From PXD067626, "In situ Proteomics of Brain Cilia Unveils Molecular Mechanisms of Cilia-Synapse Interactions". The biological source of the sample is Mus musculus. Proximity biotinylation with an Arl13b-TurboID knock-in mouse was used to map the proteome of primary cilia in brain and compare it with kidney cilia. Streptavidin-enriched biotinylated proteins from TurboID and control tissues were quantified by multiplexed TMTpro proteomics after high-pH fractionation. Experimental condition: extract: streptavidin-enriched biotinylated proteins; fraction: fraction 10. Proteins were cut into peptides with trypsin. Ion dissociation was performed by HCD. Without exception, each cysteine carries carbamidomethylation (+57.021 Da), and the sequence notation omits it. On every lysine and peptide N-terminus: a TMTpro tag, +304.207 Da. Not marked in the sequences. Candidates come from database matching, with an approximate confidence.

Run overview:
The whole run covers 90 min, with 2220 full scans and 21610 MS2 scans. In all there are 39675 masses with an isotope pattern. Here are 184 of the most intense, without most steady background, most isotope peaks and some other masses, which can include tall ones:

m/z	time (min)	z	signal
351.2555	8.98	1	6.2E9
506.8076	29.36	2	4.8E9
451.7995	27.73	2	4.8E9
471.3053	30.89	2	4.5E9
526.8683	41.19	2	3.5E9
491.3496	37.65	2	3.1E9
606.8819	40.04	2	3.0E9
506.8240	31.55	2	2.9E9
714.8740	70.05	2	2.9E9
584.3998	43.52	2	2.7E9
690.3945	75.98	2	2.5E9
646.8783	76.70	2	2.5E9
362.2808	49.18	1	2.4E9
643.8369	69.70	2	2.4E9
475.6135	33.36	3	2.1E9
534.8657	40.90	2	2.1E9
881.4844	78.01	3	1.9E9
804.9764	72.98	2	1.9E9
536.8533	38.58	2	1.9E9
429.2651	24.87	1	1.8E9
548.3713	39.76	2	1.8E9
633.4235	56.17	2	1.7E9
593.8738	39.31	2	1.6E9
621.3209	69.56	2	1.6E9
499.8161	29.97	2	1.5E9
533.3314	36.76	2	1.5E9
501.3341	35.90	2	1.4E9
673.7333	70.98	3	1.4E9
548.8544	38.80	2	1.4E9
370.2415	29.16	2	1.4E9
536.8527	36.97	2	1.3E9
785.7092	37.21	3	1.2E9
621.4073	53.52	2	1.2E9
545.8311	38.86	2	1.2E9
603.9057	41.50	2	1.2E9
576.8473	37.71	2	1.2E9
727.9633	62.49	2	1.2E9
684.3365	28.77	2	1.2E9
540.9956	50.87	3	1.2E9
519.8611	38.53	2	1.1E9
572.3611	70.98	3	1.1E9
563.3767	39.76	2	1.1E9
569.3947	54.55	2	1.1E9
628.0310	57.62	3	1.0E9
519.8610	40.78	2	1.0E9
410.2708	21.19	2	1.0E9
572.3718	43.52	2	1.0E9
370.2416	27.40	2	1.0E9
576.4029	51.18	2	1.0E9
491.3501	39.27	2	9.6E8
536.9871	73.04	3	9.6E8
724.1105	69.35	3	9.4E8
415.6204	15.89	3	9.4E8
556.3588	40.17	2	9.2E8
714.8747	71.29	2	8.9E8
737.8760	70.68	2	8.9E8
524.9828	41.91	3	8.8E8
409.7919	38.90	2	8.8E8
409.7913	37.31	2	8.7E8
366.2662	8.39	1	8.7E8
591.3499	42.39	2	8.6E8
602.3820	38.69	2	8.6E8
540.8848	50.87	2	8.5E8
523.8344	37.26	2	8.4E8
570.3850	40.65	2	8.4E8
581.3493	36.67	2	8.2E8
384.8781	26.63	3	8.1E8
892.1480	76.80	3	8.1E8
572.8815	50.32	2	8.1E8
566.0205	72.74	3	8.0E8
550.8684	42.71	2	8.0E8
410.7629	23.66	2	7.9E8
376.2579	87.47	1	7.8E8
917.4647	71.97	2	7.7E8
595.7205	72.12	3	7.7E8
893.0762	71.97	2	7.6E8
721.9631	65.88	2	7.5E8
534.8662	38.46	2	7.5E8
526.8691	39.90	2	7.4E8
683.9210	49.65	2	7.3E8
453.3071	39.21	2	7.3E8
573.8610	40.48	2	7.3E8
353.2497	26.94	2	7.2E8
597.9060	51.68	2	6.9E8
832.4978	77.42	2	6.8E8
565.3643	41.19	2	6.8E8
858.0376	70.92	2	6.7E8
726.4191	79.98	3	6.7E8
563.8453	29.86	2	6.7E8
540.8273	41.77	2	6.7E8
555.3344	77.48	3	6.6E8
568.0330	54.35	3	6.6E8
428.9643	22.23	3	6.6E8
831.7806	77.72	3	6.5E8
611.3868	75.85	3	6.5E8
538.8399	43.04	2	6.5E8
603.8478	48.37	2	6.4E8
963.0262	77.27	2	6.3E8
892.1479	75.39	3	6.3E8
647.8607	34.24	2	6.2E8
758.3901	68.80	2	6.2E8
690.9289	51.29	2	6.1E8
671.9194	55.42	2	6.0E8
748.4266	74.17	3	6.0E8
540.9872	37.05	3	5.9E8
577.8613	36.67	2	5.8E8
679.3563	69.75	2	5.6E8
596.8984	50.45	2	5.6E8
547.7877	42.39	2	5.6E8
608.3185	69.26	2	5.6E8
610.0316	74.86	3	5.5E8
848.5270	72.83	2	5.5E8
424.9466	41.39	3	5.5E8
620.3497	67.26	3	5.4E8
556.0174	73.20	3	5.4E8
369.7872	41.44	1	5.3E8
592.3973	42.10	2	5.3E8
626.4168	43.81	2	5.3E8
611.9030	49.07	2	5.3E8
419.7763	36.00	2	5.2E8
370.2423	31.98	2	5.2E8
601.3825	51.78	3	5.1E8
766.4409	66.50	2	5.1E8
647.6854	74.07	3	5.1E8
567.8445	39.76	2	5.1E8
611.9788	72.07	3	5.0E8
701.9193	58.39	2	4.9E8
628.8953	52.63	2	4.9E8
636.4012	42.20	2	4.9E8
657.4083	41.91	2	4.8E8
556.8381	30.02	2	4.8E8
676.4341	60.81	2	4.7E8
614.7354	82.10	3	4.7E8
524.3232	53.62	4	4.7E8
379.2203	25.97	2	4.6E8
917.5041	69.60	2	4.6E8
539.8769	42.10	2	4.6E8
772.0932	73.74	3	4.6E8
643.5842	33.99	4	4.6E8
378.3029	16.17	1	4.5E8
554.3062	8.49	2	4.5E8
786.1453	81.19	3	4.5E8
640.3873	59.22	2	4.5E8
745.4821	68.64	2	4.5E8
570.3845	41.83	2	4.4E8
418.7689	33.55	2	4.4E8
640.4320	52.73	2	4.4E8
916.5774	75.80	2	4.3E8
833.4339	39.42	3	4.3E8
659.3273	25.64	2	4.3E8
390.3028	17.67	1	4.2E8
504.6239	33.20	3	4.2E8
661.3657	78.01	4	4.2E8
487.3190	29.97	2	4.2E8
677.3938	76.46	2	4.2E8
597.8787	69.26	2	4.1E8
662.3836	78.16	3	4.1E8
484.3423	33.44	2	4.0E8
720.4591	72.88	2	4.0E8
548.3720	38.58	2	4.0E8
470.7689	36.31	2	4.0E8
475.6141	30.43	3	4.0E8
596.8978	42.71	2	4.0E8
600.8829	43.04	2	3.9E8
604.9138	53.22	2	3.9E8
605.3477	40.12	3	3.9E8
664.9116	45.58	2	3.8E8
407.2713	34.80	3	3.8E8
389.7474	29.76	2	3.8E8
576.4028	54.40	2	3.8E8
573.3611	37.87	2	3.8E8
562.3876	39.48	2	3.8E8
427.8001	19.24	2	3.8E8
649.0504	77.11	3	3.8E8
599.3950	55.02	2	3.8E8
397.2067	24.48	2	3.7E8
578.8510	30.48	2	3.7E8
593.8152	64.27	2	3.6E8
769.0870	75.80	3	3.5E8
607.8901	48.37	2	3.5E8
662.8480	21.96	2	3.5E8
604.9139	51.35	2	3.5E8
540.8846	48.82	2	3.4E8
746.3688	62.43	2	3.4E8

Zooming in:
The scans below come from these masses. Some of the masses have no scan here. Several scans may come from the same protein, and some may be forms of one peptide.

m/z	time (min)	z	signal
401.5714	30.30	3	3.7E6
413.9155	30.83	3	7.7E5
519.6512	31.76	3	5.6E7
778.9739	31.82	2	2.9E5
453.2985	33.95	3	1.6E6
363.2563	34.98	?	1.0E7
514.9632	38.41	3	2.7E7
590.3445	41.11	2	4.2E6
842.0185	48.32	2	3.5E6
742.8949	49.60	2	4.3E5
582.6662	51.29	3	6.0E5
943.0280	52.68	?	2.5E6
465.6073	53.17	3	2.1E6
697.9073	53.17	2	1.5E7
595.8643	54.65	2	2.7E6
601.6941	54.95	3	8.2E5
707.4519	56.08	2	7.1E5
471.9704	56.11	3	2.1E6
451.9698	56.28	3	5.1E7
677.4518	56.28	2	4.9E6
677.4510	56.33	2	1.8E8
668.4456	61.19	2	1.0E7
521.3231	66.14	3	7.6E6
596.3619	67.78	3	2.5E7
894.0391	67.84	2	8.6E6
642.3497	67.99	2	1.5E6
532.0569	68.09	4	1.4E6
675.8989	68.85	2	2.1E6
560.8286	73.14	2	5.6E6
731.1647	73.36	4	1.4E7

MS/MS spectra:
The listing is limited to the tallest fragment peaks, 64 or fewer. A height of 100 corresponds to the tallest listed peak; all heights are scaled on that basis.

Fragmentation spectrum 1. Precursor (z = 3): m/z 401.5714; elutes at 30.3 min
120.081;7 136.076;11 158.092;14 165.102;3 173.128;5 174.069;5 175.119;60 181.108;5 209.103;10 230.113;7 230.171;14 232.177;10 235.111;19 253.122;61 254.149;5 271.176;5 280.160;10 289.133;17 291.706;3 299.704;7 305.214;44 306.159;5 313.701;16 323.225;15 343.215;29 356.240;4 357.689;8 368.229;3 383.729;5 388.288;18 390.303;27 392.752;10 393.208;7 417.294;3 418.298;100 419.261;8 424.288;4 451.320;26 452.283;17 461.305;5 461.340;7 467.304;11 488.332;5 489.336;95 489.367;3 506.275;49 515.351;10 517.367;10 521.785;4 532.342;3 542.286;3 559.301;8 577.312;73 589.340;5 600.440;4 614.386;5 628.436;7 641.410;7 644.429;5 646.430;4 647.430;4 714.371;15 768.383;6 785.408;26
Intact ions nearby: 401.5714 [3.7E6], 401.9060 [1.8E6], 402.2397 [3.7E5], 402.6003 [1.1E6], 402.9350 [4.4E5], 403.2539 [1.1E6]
Candidate: LAHASIMR [99%]
Identified fragments:
158.092  y1-NH3
175.119  y1
181.108  internal AH-CO
209.103  internal AH
289.133  y2-NH3
305.214  whole tag
306.159  y2
313.701  b3²⁺
357.689  y6²⁺
383.729  b5-H2O²⁺
390.303  a1
393.208  y7²⁺
418.298  b1
461.340  a2
489.336  b2
506.275  y4
559.301  y5-H2O
577.312  y5
714.371  y6
768.383  y7-NH3
785.408  y7

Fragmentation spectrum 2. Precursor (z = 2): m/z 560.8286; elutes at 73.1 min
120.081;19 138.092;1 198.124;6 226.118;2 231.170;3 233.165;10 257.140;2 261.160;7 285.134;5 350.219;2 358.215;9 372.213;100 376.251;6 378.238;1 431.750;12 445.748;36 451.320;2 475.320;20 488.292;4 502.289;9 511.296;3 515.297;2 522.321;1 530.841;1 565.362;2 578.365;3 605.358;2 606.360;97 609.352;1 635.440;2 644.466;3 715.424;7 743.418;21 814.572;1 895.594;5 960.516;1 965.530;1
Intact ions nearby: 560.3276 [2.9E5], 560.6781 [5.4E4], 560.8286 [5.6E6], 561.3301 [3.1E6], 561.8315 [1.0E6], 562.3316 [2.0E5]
Candidate: AVMHFLV [99%]
Identified fragments:
120.081  Imm-F
231.170  y2
233.165  internal FL-CO
257.140  internal HF-CO
261.160  internal FL
285.134  internal HF
372.213  b4²⁺
376.251  b1
378.238  y3
445.748  b5²⁺
475.320  b2
502.289  b6²⁺
515.297  y4
578.365  a3
606.360  b3
715.424  a4
743.418  b4

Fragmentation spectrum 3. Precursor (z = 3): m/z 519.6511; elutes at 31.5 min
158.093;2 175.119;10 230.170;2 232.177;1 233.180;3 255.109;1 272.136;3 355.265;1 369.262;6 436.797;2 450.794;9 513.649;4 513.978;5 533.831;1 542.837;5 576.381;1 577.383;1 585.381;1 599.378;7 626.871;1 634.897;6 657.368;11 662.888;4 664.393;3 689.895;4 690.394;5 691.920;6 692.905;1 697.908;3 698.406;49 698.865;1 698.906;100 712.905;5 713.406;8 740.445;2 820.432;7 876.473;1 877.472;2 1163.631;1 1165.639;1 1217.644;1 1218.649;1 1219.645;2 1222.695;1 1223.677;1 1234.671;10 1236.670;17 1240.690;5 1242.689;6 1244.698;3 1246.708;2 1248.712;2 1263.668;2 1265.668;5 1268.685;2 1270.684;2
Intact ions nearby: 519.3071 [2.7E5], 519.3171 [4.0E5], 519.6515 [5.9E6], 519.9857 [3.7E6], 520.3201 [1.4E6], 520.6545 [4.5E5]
Candidate: KYPSLANR [99%]
Identified fragments:
158.093  y1-NH3
175.119  y1
272.136  y2-NH3
369.262  b1²⁺
450.794  b2²⁺
513.649  precursor-H2O³⁺
513.978  precursor-NH3³⁺
533.831  b4-H2O²⁺
542.837  b4²⁺
599.378  b5²⁺
634.897  b6²⁺
657.368  y6
691.920  b7²⁺
820.432  y7

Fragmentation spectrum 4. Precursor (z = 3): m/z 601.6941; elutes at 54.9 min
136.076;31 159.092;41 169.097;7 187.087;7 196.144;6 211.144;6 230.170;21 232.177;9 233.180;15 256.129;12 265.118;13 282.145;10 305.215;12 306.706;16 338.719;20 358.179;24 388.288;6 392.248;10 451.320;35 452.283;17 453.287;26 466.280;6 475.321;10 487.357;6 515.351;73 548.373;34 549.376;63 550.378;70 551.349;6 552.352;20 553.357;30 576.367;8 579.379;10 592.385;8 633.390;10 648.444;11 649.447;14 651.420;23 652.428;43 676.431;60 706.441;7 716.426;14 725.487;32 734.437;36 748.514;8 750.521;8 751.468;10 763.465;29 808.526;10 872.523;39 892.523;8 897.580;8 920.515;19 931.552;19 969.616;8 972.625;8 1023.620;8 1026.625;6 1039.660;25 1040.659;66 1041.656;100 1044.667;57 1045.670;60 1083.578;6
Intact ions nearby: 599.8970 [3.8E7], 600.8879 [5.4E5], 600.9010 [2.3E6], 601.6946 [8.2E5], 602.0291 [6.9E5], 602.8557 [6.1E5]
Candidate: PIPIM[Oxidation]PASPQK [99%]
Identified fragments:
256.129  internal PAS
305.215  whole tag
338.719  y3²⁺
358.179  internal PIM[Oxidation]
451.320  y1
466.280  y6²⁺
487.357  a2
515.351  b2
579.379  y2
676.431  y3
725.487  b4
763.465  y4
808.526  b5-CH4SO
872.523  b5
931.552  y6

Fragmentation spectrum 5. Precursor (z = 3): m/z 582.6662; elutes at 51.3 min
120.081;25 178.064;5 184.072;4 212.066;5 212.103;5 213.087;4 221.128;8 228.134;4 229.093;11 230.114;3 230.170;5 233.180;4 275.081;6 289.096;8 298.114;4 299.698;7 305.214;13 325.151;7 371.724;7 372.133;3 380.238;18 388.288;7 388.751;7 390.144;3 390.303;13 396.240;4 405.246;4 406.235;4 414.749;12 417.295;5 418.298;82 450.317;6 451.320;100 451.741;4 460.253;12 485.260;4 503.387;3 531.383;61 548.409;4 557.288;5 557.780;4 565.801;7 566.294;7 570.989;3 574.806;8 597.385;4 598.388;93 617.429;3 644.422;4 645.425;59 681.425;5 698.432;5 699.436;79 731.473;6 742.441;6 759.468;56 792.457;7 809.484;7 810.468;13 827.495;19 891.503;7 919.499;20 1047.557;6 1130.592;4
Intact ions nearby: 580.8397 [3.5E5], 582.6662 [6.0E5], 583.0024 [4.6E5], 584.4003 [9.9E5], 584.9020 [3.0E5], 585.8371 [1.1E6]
Candidate: IINNCQTFK [99%]
Identified fragments:
120.081  Imm-F
212.103  internal QT-H2O
228.134  internal IN
229.093  internal NN
230.114  internal QT
275.081  internal NC
289.096  internal CQ
299.698  y2²⁺
305.214  whole tag
372.133  internal CQT-H2O
390.144  internal CQT
390.303  a1
405.246  y4-H2O²⁺
418.298  b1
451.320  y1
485.260  y5-H2O²⁺
503.387  a2
531.383  b2
598.388  y2
617.429  a3
645.425  b3
681.425  y3-H2O
699.436  y3
731.473  a4
742.441  b4-NH3
759.468  b4
809.484  y4-H2O
810.468  y4-NH3
827.495  y4
891.503  a5
919.499  b5
1047.557  b6
1130.592  b7-H2O

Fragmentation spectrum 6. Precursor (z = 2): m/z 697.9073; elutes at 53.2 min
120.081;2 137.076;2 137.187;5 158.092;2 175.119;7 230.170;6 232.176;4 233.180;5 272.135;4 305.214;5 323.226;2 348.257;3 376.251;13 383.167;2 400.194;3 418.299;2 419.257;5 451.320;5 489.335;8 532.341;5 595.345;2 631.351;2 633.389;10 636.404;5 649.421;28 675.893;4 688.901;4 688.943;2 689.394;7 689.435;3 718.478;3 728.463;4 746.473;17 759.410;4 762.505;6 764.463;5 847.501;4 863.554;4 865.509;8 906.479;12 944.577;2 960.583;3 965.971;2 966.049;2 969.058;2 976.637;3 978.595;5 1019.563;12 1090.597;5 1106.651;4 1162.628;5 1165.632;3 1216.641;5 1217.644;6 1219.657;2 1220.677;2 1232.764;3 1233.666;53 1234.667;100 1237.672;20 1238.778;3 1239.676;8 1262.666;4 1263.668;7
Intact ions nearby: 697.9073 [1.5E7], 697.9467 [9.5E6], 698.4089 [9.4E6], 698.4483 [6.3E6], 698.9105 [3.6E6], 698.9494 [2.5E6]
Candidate: AIFQTIQNR [99%]
Identified fragments:
120.081  Imm-F
158.092  y1-NH3
175.119  y1
272.135  y2-NH3
305.214  whole tag
348.257  a1
376.251  b1
400.194  y3-NH3
489.335  b2
631.351  y5
636.404  b3
688.901  precursor-H2O²⁺
689.394  precursor-NH3²⁺
759.410  y6
764.463  b4
847.501  b5-H2O
865.509  b5
906.479  y7
960.583  b6-H2O
978.595  b6
1019.563  y8
1106.651  b7

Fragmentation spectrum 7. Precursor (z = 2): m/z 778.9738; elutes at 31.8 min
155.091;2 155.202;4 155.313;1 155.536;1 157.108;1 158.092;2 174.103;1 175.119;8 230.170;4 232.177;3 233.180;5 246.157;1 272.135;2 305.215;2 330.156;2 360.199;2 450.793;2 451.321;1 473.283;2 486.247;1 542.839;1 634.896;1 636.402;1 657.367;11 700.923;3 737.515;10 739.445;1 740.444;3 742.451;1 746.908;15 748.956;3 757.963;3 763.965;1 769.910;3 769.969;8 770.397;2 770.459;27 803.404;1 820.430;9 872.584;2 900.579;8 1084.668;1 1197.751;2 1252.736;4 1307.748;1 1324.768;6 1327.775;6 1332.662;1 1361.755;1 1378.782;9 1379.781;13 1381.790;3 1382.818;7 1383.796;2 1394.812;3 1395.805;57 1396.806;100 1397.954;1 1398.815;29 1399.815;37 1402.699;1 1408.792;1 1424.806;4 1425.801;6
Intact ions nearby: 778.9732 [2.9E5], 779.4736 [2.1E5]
The same neutral mass as scan 3, at another charge and at about the same time. Shared peaks include scan 3's b4²⁺, b6²⁺, y1, y6 and y7.
Candidate: KYPSLANR [99%]
Identified fragments:
157.108  y1-H2O
158.092  y1-NH3
175.119  y1
272.135  y2-NH3
305.215  whole tag
360.199  y3
473.283  y4
542.839  b4²⁺
634.896  b6²⁺
657.367  y6
737.515  b1
769.969  precursor-H2O²⁺
770.459  precursor-NH3²⁺
803.404  y7-NH3
820.430  y7
872.584  a2
900.579  b2
1084.668  b4
1197.751  b5
1382.818  b7

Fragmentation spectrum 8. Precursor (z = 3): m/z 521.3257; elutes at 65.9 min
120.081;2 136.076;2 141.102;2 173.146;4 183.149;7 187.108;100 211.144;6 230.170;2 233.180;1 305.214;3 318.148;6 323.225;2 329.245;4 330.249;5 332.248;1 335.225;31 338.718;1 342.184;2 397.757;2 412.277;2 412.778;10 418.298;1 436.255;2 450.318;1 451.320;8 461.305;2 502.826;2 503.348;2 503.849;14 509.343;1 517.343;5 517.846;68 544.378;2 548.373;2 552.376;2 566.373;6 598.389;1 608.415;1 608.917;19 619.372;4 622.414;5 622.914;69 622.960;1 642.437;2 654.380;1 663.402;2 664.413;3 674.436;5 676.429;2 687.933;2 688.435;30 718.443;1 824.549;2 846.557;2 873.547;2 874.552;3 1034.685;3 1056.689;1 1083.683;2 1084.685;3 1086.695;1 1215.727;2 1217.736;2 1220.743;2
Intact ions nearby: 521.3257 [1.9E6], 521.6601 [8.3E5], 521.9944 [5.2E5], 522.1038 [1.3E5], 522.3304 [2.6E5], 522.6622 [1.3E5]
Candidate: SKPIPIMPA [99%]
Identified fragments:
183.149  internal PI-CO
187.108  y2
211.144  internal PI
305.214  whole tag
318.148  y3
342.184  internal PIM
412.778  b2²⁺
461.305  b3²⁺
517.846  b4²⁺
566.373  b5²⁺
622.914  b6²⁺
688.435  b7²⁺
824.549  b2
1034.685  b4

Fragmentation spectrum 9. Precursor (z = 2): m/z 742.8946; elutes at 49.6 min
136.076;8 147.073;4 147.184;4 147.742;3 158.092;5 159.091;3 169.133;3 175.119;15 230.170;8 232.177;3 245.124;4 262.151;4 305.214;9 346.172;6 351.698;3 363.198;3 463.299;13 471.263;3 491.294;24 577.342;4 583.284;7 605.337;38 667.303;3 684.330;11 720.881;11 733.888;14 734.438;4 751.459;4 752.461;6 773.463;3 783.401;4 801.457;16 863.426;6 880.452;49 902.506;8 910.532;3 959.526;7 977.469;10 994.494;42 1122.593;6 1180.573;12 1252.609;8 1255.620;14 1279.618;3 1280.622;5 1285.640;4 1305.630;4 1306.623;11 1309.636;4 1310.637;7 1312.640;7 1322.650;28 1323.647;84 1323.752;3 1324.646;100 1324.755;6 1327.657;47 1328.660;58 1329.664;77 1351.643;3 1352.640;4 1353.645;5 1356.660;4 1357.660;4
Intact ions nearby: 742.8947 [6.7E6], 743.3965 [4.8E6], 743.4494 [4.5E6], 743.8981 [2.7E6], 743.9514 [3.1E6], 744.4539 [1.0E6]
Candidate: WNPVTGYTSR [99%]
Identified fragments:
136.076  Imm-Y
158.092  y1-NH3
159.091  Imm-W
175.119  y1
245.124  y2-NH3
262.151  y2
305.214  whole tag
346.172  y3-NH3
363.198  y3
463.299  a1
491.294  b1
577.342  a2
583.284  y5
605.337  b2
667.303  y6-NH3
684.330  y6
733.888  precursor-H2O²⁺
773.463  a4
783.401  y7
801.457  b4
863.426  y8-NH3
880.452  y8
902.506  b5
959.526  b6
977.469  y9-NH3
994.494  y9
1122.593  b7

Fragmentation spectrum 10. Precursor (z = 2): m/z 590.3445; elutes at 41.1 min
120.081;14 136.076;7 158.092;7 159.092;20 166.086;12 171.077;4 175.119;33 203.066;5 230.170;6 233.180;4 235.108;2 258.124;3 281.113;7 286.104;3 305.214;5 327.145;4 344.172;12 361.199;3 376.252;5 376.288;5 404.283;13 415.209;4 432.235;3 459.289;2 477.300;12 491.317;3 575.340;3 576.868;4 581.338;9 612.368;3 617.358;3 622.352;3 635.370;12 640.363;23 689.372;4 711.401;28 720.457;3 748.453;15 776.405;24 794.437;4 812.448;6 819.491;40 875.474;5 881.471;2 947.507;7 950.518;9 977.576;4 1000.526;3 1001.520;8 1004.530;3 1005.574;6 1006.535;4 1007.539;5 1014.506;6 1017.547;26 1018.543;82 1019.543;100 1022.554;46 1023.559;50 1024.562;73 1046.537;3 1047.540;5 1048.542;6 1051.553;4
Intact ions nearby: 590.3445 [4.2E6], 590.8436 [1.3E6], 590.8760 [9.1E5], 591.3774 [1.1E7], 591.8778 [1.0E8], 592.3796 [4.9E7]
Candidate: VSGSLAWR [99%]
Identified fragments:
158.092  y1-NH3
159.092  Imm-W
175.119  y1
305.214  whole tag
344.172  y2-NH3
361.199  y2
376.288  a1
404.283  b1
415.209  y3-NH3
432.235  y3
491.317  b2
581.338  precursor-H2O²⁺
617.358  b4-H2O
635.370  b4
689.372  y6
720.457  a5
748.453  b5
776.405  y7
819.491  b6
977.576  a7
1005.574  b7

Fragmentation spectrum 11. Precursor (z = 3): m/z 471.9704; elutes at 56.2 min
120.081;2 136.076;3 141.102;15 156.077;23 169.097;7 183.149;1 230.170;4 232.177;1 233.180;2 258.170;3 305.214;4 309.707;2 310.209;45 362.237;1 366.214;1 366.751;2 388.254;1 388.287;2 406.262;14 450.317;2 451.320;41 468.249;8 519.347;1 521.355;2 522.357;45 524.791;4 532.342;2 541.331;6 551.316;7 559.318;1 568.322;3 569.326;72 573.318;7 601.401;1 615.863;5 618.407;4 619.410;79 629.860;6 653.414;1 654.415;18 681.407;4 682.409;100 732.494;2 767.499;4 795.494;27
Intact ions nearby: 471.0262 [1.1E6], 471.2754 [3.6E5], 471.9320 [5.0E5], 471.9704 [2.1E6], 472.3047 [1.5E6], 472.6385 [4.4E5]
Candidate: TYILPAK [99%]
Identified fragments:
136.076  Imm-Y
141.102  internal PA-CO
169.097  internal PA
305.214  whole tag
310.209  y3²⁺
366.751  y4²⁺
406.262  b1
451.320  y1
522.357  y2
541.331  a2
551.316  b2-H2O
569.326  b2
601.401  y3-H2O
619.410  y3
654.415  a3
682.409  b3
732.494  y4
767.499  a4
795.494  b4

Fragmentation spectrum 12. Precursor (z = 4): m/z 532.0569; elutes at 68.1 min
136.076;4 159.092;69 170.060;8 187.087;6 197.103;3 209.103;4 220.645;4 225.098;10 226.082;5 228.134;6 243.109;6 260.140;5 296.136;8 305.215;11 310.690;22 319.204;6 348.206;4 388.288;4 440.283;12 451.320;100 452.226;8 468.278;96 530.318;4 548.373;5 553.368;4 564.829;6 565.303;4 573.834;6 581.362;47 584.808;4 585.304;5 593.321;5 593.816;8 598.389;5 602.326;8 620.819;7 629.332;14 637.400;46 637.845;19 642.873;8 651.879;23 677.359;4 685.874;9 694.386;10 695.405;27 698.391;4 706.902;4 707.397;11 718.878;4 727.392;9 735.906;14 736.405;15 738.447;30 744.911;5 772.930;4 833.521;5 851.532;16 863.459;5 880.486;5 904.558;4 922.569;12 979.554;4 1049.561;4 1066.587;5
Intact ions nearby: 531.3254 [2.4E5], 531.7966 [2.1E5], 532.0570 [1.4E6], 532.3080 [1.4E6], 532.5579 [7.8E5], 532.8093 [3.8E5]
Candidate: YINQGVSHALTWK [99%]
Identified fragments:
136.076  Imm-Y
159.092  Imm-W
197.103  internal SH-CO
209.103  internal HA
225.098  internal SH
228.134  internal IN
243.109  internal NQ
296.136  internal SHA
305.215  whole tag
310.690  y2-NH3²⁺
319.204  y2²⁺
440.283  a1
451.320  y1
468.278  b1
530.318  y6²⁺
553.368  a2
564.829  y7-H2O²⁺
573.834  y7²⁺
581.362  b2
593.321  b8-H2O²⁺
593.816  b8-NH3²⁺
602.326  b8²⁺
629.332  b9-NH3²⁺
637.400  y2
637.845  b9²⁺
642.873  y9-H2O²⁺
651.879  y9²⁺
685.874  b10-NH3²⁺
694.386  b10²⁺
695.405  b3
706.902  y10-H2O²⁺
707.397  y10-NH3²⁺
735.906  b11-H2O²⁺
736.405  b11-H2O²⁺ iso1
738.447  y3
744.911  b11²⁺
772.930  y11²⁺
833.521  y4-H2O
851.532  y4
863.459  b5-NH3
880.486  b5
904.558  y5-H2O
922.569  y5
979.554  b6
1049.561  b7-NH3
1066.587  b7

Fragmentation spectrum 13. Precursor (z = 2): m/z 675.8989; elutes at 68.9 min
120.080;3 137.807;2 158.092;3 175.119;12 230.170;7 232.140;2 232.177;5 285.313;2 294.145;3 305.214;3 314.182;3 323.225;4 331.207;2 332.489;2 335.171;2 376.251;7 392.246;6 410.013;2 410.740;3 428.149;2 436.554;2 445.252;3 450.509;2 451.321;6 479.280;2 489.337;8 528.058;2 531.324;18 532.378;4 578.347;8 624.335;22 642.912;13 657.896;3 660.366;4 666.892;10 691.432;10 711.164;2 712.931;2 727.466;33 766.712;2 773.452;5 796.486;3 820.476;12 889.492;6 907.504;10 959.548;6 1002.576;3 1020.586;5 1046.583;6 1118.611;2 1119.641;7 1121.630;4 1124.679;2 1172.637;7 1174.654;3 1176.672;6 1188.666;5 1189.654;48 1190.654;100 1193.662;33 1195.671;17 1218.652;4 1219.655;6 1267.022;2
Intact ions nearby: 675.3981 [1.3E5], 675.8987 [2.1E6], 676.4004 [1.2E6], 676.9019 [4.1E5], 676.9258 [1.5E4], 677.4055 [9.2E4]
Candidate: SSVLESLVGR [99%]
Identified fragments:
158.092  y1-NH3
175.119  y1
232.140  y2
305.214  whole tag
314.182  y3-NH3
331.207  y3
392.246  b1
479.280  b2
531.324  y5
578.347  b3
660.366  y6
666.892  precursor-H2O²⁺
691.432  b4
773.452  y7
820.476  b5
889.492  b6-H2O
907.504  b6
959.548  y9
1002.576  b7-H2O
1020.586  b7
1176.672  b9

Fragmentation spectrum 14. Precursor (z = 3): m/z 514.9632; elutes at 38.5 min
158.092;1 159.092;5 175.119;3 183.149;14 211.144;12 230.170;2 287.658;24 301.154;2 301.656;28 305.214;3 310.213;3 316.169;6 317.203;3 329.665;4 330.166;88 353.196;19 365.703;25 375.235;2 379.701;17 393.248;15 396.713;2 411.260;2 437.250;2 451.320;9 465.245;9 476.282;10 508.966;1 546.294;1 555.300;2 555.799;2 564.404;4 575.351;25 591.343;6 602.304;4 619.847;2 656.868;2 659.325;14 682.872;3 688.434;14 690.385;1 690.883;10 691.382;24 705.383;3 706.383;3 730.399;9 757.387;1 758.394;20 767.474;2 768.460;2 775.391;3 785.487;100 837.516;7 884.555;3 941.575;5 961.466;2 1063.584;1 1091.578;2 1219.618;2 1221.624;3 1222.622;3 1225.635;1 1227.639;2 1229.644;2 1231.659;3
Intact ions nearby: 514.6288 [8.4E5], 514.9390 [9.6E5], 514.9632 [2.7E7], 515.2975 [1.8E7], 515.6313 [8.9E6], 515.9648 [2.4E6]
Candidate: CHGVPLVTISR [99%]
Identified fragments:
158.092  y1-NH3
175.119  y1
183.149  internal PL-CO
211.144  internal PL
301.656  b2²⁺
305.214  whole tag
310.213  internal VPL
330.166  b3²⁺
375.235  y3
379.701  b4²⁺
393.248  y7²⁺
411.260  internal PLVT
437.250  a1
465.245  b1
476.282  y4
575.351  y5
602.304  b2
659.325  b3
688.434  y6
730.399  a4
758.394  b4
767.474  y7-H2O
768.460  y7-NH3
785.487  y7
884.555  y8
941.575  y9

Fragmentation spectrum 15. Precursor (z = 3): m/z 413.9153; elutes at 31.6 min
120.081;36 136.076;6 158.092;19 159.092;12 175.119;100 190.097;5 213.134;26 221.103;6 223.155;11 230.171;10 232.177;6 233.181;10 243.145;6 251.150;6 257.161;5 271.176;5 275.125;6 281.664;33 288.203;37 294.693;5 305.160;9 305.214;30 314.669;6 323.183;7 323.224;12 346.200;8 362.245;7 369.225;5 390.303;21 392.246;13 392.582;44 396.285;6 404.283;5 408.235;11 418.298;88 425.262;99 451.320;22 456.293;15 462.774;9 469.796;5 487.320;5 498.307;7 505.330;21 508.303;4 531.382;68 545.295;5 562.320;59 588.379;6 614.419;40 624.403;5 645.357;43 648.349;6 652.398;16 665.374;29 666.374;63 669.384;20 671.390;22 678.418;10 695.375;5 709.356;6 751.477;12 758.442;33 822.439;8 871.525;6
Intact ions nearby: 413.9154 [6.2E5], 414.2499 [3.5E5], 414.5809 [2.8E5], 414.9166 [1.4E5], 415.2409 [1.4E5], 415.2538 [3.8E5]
Candidate: LLM[Oxidation]HHIR [99%]
Identified fragments:
158.092  y1-NH3
175.119  y1
213.134  y3²⁺
223.155  internal HI-CO
251.150  internal HI
271.176  y2-NH3
275.125  internal HH
281.664  y4²⁺
288.203  y2
305.214  whole tag
390.303  a1
392.582  precursor-CH4SO³⁺
418.298  b1
425.262  y3
531.382  b2
545.295  y4-NH3
562.320  y4
614.419  b3-CH4SO
645.357  y5-CH4SO
678.418  b3
709.356  y5
751.477  b4-CH4SO
758.442  y6-CH4SO
822.439  y6

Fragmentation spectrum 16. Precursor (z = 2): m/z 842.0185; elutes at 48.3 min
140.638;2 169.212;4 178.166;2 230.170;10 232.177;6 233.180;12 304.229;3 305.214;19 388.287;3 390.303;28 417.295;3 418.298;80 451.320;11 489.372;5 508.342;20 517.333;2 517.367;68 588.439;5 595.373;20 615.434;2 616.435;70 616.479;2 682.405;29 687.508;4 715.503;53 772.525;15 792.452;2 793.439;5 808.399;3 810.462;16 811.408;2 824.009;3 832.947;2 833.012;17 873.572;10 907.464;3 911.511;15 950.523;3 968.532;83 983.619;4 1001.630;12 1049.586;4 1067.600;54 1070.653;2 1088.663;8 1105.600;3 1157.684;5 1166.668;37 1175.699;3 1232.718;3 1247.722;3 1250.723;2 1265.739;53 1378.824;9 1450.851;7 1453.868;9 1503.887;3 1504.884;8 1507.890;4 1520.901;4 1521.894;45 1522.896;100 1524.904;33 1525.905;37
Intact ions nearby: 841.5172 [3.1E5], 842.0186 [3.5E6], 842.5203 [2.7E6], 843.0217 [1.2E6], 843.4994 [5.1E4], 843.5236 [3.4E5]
Candidate: IVVVGTQSSGK [99%]
Identified fragments:
305.214  whole tag
390.303  a1
418.298  b1
451.320  y1
489.372  a2
508.342  y2
517.367  b2
588.439  a3
595.373  y3
616.435  b3
682.405  y4
687.508  a4
715.503  b4
772.525  b5
792.452  y5-H2O
793.439  y5-NH3
810.462  y5
833.012  precursor-H2O²⁺
873.572  b6
911.511  y6
950.523  y7-H2O
968.532  y7
983.619  b7-H2O
1001.630  b7
1049.586  y8-H2O
1067.600  y8
1070.653  b8-H2O
1088.663  b8
1157.684  b9-H2O
1166.668  y9
1175.699  b9
1232.718  b10
1247.722  y10-H2O
1265.739  y10

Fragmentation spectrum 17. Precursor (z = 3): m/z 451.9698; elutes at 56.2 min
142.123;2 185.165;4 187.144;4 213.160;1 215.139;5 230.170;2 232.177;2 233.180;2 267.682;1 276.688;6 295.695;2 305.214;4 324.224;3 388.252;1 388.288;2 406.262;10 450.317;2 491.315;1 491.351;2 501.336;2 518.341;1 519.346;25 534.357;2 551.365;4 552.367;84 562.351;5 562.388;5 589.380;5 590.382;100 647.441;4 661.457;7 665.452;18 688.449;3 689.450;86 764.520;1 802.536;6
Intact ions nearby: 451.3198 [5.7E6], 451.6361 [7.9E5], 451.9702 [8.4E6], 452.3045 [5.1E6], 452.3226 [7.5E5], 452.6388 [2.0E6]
Candidate: TLAVITK [95%]
Identified fragments:
185.165  internal VI-CO
187.144  internal IT-CO
213.160  internal VI
215.139  internal IT
267.682  y2-H2O²⁺
276.688  y2²⁺
305.214  whole tag
324.224  y3-H2O²⁺
406.262  b1
491.351  a2
501.336  b2-H2O
519.346  b2
534.357  y2-H2O
552.367  y2
562.388  a3
590.382  b3
647.441  y3-H2O
661.457  a4
665.452  y3
689.450  b4
764.520  y4
802.536  b5

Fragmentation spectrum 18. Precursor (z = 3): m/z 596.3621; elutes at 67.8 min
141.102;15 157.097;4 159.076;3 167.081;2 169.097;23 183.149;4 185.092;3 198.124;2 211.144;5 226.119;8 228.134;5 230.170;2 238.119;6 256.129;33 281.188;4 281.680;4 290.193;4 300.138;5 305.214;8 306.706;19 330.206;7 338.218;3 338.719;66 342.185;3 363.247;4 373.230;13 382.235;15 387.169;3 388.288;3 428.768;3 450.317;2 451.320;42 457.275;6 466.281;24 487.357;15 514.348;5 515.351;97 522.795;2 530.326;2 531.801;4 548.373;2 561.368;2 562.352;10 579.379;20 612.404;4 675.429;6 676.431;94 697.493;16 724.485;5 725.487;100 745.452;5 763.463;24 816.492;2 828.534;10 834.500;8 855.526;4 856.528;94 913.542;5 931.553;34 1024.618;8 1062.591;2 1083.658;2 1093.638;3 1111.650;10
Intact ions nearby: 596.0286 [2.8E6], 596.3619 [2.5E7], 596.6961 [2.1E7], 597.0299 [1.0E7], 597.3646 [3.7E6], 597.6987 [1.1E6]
Against scan 4, this peptide measures about 16.00 Da lighter. The peaks in common include scan 4's b4, y1, y2, y3, y3²⁺, y4, y6 and y6²⁺. Shifted by that mass: that scan's b5 to 856.528.
Candidate: PIPIMPASPQK [99%]
Identified fragments:
141.102  internal PA-CO
157.097  internal SP-CO
159.076  internal AS
167.081  internal SP-H2O
169.097  internal PA
183.149  internal IP-CO
185.092  internal SP
198.124  internal PQ-CO
211.144  internal IP
226.119  internal PQ
238.119  internal PAS-H2O
256.129  internal PAS
281.680  y2-NH3²⁺
290.193  y2²⁺
300.138  internal MPA
305.214  whole tag
330.206  y3-NH3²⁺
338.719  y3²⁺
342.185  internal PIM
373.230  y4-H2O²⁺
382.235  y4²⁺
387.169  internal MPAS
451.320  y1
457.275  y6-H2O²⁺
466.281  y6²⁺
487.357  a2
515.351  b2
522.795  y7-H2O²⁺
531.801  y7²⁺
561.368  y2-H2O
562.352  y2-NH3
579.379  y2
612.404  b3
676.431  y3
697.493  a4
725.487  b4
745.452  y4-H2O
763.463  y4
816.492  y5-H2O
828.534  a5
834.500  y5
856.528  b5
913.542  y6-H2O
931.553  y6
1024.618  b7
1062.591  y7
1083.658  a8
1093.638  b8-H2O
1111.650  b8

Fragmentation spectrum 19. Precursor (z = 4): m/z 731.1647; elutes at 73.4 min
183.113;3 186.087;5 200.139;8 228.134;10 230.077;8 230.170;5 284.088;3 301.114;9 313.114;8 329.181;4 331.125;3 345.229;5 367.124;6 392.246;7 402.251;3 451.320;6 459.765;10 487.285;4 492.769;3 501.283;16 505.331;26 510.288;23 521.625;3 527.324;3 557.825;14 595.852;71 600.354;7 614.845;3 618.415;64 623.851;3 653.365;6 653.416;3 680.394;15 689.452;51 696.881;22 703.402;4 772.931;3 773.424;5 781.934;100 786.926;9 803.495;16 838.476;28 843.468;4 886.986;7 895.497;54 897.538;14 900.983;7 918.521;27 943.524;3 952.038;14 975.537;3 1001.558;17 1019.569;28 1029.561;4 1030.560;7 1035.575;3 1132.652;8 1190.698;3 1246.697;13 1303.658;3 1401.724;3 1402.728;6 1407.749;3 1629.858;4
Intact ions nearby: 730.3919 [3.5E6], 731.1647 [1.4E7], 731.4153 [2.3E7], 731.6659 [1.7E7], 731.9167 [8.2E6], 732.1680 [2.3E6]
Candidate: SLLANDTLNIVASDHRPFTTK [99%]
Identified fragments:
186.087  internal AN
200.139  internal LN-CO
228.134  internal LN
230.077  internal ND
301.114  internal AND
313.114  internal NDT-H2O
329.181  internal TLN
331.125  internal NDT
392.246  b1
451.320  y1
505.331  b2
521.625  y11³⁺
527.324  y6²⁺
595.852  y7²⁺
618.415  b3
653.365  y8²⁺
653.416  y3
689.452  b4
696.881  y9²⁺
772.931  y11-H2O²⁺
773.424  y11-NH3²⁺
781.934  y11²⁺
803.495  b5
838.476  y12²⁺
886.986  y13-NH3²⁺
895.497  y13²⁺
897.538  y5
918.521  b6
943.524  y14-NH3²⁺
952.038  y14²⁺
1001.558  b7-H2O
1019.569  b7
1132.652  b8
1190.698  y7
1246.697  b9

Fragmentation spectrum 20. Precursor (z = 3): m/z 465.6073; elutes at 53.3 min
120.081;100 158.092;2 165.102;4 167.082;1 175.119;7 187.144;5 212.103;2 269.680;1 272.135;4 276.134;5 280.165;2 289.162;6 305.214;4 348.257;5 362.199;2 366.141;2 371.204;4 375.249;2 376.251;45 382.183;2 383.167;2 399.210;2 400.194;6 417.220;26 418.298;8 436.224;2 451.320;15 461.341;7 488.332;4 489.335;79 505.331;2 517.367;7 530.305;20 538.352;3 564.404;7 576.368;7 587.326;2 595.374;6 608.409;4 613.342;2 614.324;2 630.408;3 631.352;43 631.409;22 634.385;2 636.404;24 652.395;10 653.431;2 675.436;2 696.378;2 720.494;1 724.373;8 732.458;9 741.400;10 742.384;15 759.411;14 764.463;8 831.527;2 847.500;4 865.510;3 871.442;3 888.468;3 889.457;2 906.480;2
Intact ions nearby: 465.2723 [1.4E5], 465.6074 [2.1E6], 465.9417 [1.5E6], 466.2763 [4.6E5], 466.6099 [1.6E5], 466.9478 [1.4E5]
Same neutral mass as scan 6, in a different charge state and at about the same time. Shared peaks include that scan's b2, b3, b4, b5, y1, y5, y6 and y7.
Candidate: AIFQTIQNR [99%]
Identified fragments:
120.081  Imm-F
158.092  y1-NH3
175.119  y1
272.135  y2-NH3
276.134  internal FQ
289.162  y2
305.214  whole tag
348.257  a1
371.204  y6-H2O²⁺
376.251  b1
399.210  y3-H2O
400.194  y3-NH3
417.220  y3
461.341  a2
489.335  b2
530.305  y4
608.409  a3
613.342  y5-H2O
614.324  y5-NH3
631.352  y5
636.404  b3
741.400  y6-H2O
742.384  y6-NH3
759.411  y6
764.463  b4
847.500  b5-H2O
865.510  b5
888.468  y7-H2O
889.457  y7-NH3
906.480  y7

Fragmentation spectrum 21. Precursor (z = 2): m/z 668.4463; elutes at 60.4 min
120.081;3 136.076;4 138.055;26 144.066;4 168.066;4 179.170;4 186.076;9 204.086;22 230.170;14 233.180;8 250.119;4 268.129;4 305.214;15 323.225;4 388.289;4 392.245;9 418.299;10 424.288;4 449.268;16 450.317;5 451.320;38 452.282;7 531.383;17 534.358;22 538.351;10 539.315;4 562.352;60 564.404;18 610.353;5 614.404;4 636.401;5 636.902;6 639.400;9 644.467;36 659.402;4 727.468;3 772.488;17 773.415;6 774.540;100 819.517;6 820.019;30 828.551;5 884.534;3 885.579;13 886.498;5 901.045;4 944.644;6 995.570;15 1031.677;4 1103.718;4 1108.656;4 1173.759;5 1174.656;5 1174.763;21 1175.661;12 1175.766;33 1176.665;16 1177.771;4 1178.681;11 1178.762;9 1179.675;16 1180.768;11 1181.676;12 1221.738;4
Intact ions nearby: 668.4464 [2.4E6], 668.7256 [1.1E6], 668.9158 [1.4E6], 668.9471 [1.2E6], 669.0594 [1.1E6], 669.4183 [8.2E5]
Candidate: SGIPIIK [50%]; alternatively SGLPLIK [50%]
Identified fragments, assuming the first:
305.214  whole tag
392.245  b1
449.268  b2
451.320  y1
534.358  a3
562.352  b3
564.404  y2
659.402  b4
772.488  b5
774.540  y4
885.579  b6
944.644  y6

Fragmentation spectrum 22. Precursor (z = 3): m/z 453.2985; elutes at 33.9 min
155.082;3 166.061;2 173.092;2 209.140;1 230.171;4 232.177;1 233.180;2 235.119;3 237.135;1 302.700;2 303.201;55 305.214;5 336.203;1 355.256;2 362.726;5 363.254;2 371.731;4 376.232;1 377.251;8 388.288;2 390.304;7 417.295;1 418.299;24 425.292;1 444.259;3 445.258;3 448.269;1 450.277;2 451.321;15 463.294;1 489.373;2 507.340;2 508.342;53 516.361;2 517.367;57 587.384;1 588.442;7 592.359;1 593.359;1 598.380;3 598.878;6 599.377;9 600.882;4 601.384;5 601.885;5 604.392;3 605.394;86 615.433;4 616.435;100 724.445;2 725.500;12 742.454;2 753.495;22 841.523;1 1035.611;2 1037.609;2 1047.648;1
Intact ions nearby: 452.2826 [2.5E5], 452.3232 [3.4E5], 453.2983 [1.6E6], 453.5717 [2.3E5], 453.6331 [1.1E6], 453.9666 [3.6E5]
Candidate: IVVHPGK [99%]
Identified fragments:
155.082  internal PG
209.140  internal VH-CO
235.119  internal HP
237.135  internal VH
303.201  y3²⁺
305.214  whole tag
336.203  internal VVH
371.731  y4²⁺
377.251  b4²⁺
390.304  a1
418.299  b1
451.321  y1
489.373  a2
508.342  y2
517.367  b2
587.384  y3-H2O
588.442  a3
605.394  y3
616.435  b3
724.445  y4-H2O
725.500  a4
742.454  y4
753.495  b4
841.523  y5

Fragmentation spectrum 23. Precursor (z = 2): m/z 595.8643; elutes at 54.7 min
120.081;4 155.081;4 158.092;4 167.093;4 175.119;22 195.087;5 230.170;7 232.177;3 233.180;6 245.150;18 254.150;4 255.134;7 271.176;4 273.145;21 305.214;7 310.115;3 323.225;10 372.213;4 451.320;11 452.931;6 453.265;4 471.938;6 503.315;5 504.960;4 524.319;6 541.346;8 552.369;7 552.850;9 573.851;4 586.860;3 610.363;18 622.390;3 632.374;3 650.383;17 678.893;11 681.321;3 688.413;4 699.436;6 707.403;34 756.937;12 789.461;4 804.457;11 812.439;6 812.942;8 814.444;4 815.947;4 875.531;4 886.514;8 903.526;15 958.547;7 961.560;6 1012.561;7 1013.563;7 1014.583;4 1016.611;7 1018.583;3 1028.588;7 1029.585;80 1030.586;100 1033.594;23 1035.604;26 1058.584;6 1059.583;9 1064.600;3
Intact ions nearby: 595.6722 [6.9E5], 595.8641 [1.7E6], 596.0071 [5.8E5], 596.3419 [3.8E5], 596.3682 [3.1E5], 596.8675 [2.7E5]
Candidate: PTFPGVIR [99%]
Identified fragments:
120.081  Imm-F
158.092  y1-NH3
175.119  y1
271.176  y5²⁺
305.214  whole tag
503.315  b2
524.319  y5-NH3
541.346  y5
586.860  precursor-H2O²⁺
622.390  a3
632.374  b3-H2O
650.383  b3
688.413  y6
789.461  y7
804.457  b5
875.531  a6
903.526  b6
1016.611  b7

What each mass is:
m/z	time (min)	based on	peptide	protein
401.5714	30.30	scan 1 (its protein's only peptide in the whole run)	LAHASIMR	Oscp1 (rests on one peptide)
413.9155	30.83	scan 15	LLM[Oxidation]HHIR	Dnm1l
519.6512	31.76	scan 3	KYPSLANR	Dnm1l
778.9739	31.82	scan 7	KYPSLANR	Dnm1l
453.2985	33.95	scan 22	IVVHPGK	Dpysl5
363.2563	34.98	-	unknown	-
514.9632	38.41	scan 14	CHGVPLVTISR	Dpysl5 (or a close relative)
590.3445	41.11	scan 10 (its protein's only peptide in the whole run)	VSGSLAWR	Ngly1 (rests on one peptide)
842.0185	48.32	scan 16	IVVVGTQSSGK	Dnm1l
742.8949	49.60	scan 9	WNPVTGYTSR	Tecpr1
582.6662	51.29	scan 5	IINNCQTFK	Exoc3
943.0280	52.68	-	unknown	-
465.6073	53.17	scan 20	AIFQTIQNR	Ipo7
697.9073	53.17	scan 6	AIFQTIQNR	Ipo7
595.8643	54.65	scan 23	PTFPGVIR	Uggt1
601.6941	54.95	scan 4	PIPIM[Oxidation]PASPQK	Dnm1l
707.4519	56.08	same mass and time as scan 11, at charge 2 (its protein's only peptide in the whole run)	TYILPAK	Dpp6 (rests on one peptide)
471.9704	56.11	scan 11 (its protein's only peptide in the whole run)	TYILPAK	Dpp6 (rests on one peptide)
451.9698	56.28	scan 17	TLAVITK	Dnm1l
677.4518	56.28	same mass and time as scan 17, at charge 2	TLAVITK	Dnm1l
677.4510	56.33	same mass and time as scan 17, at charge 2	TLAVITK	Dnm1l
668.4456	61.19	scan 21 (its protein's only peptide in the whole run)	SGIPIIK (I or L uncertain)	Cyp2j5 (or a close relative) (rests on one peptide)
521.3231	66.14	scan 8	SKPIPIMPA	Dnm1l
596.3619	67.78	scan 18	PIPIMPASPQK	Dnm1l
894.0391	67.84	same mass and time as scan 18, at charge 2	PIPIMPASPQK	Dnm1l
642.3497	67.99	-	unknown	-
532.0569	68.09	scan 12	YINQGVSHALTWK	Ipo7
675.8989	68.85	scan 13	SSVLESLVGR	Dnm1l
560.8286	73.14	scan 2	AVMHFLV	Dnm1l
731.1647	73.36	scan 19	SLLANDTLNIVASDHRPFTTK	Dpysl5

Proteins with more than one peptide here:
- Scans 2, 3, 4, 7, 8, 13, 15, 16, 17 and 18: 8 peptides of Dynamin-1-like protein (Dnm1l, Q8K1M6). These scans cover residues 28-48, 210-216, 272-279, 292-298, 607-619 and 669-675 of its 736 residues.
- Scans 6, 12 and 20: 2 peptides of Importin-7 (Ipo7, Q9EPL8). These scans cover residues 328-340 and 964-972 of its 1038 residues.
- Scans 14, 19 and 22: 3 peptides of Dihydropyrimidinase-related protein 5 (Dpysl5, Q9EQF6). These scans cover residues 312-332, 432-442 and 498-504 of its 564 residues. 1 of the peptides could also come from a close relative.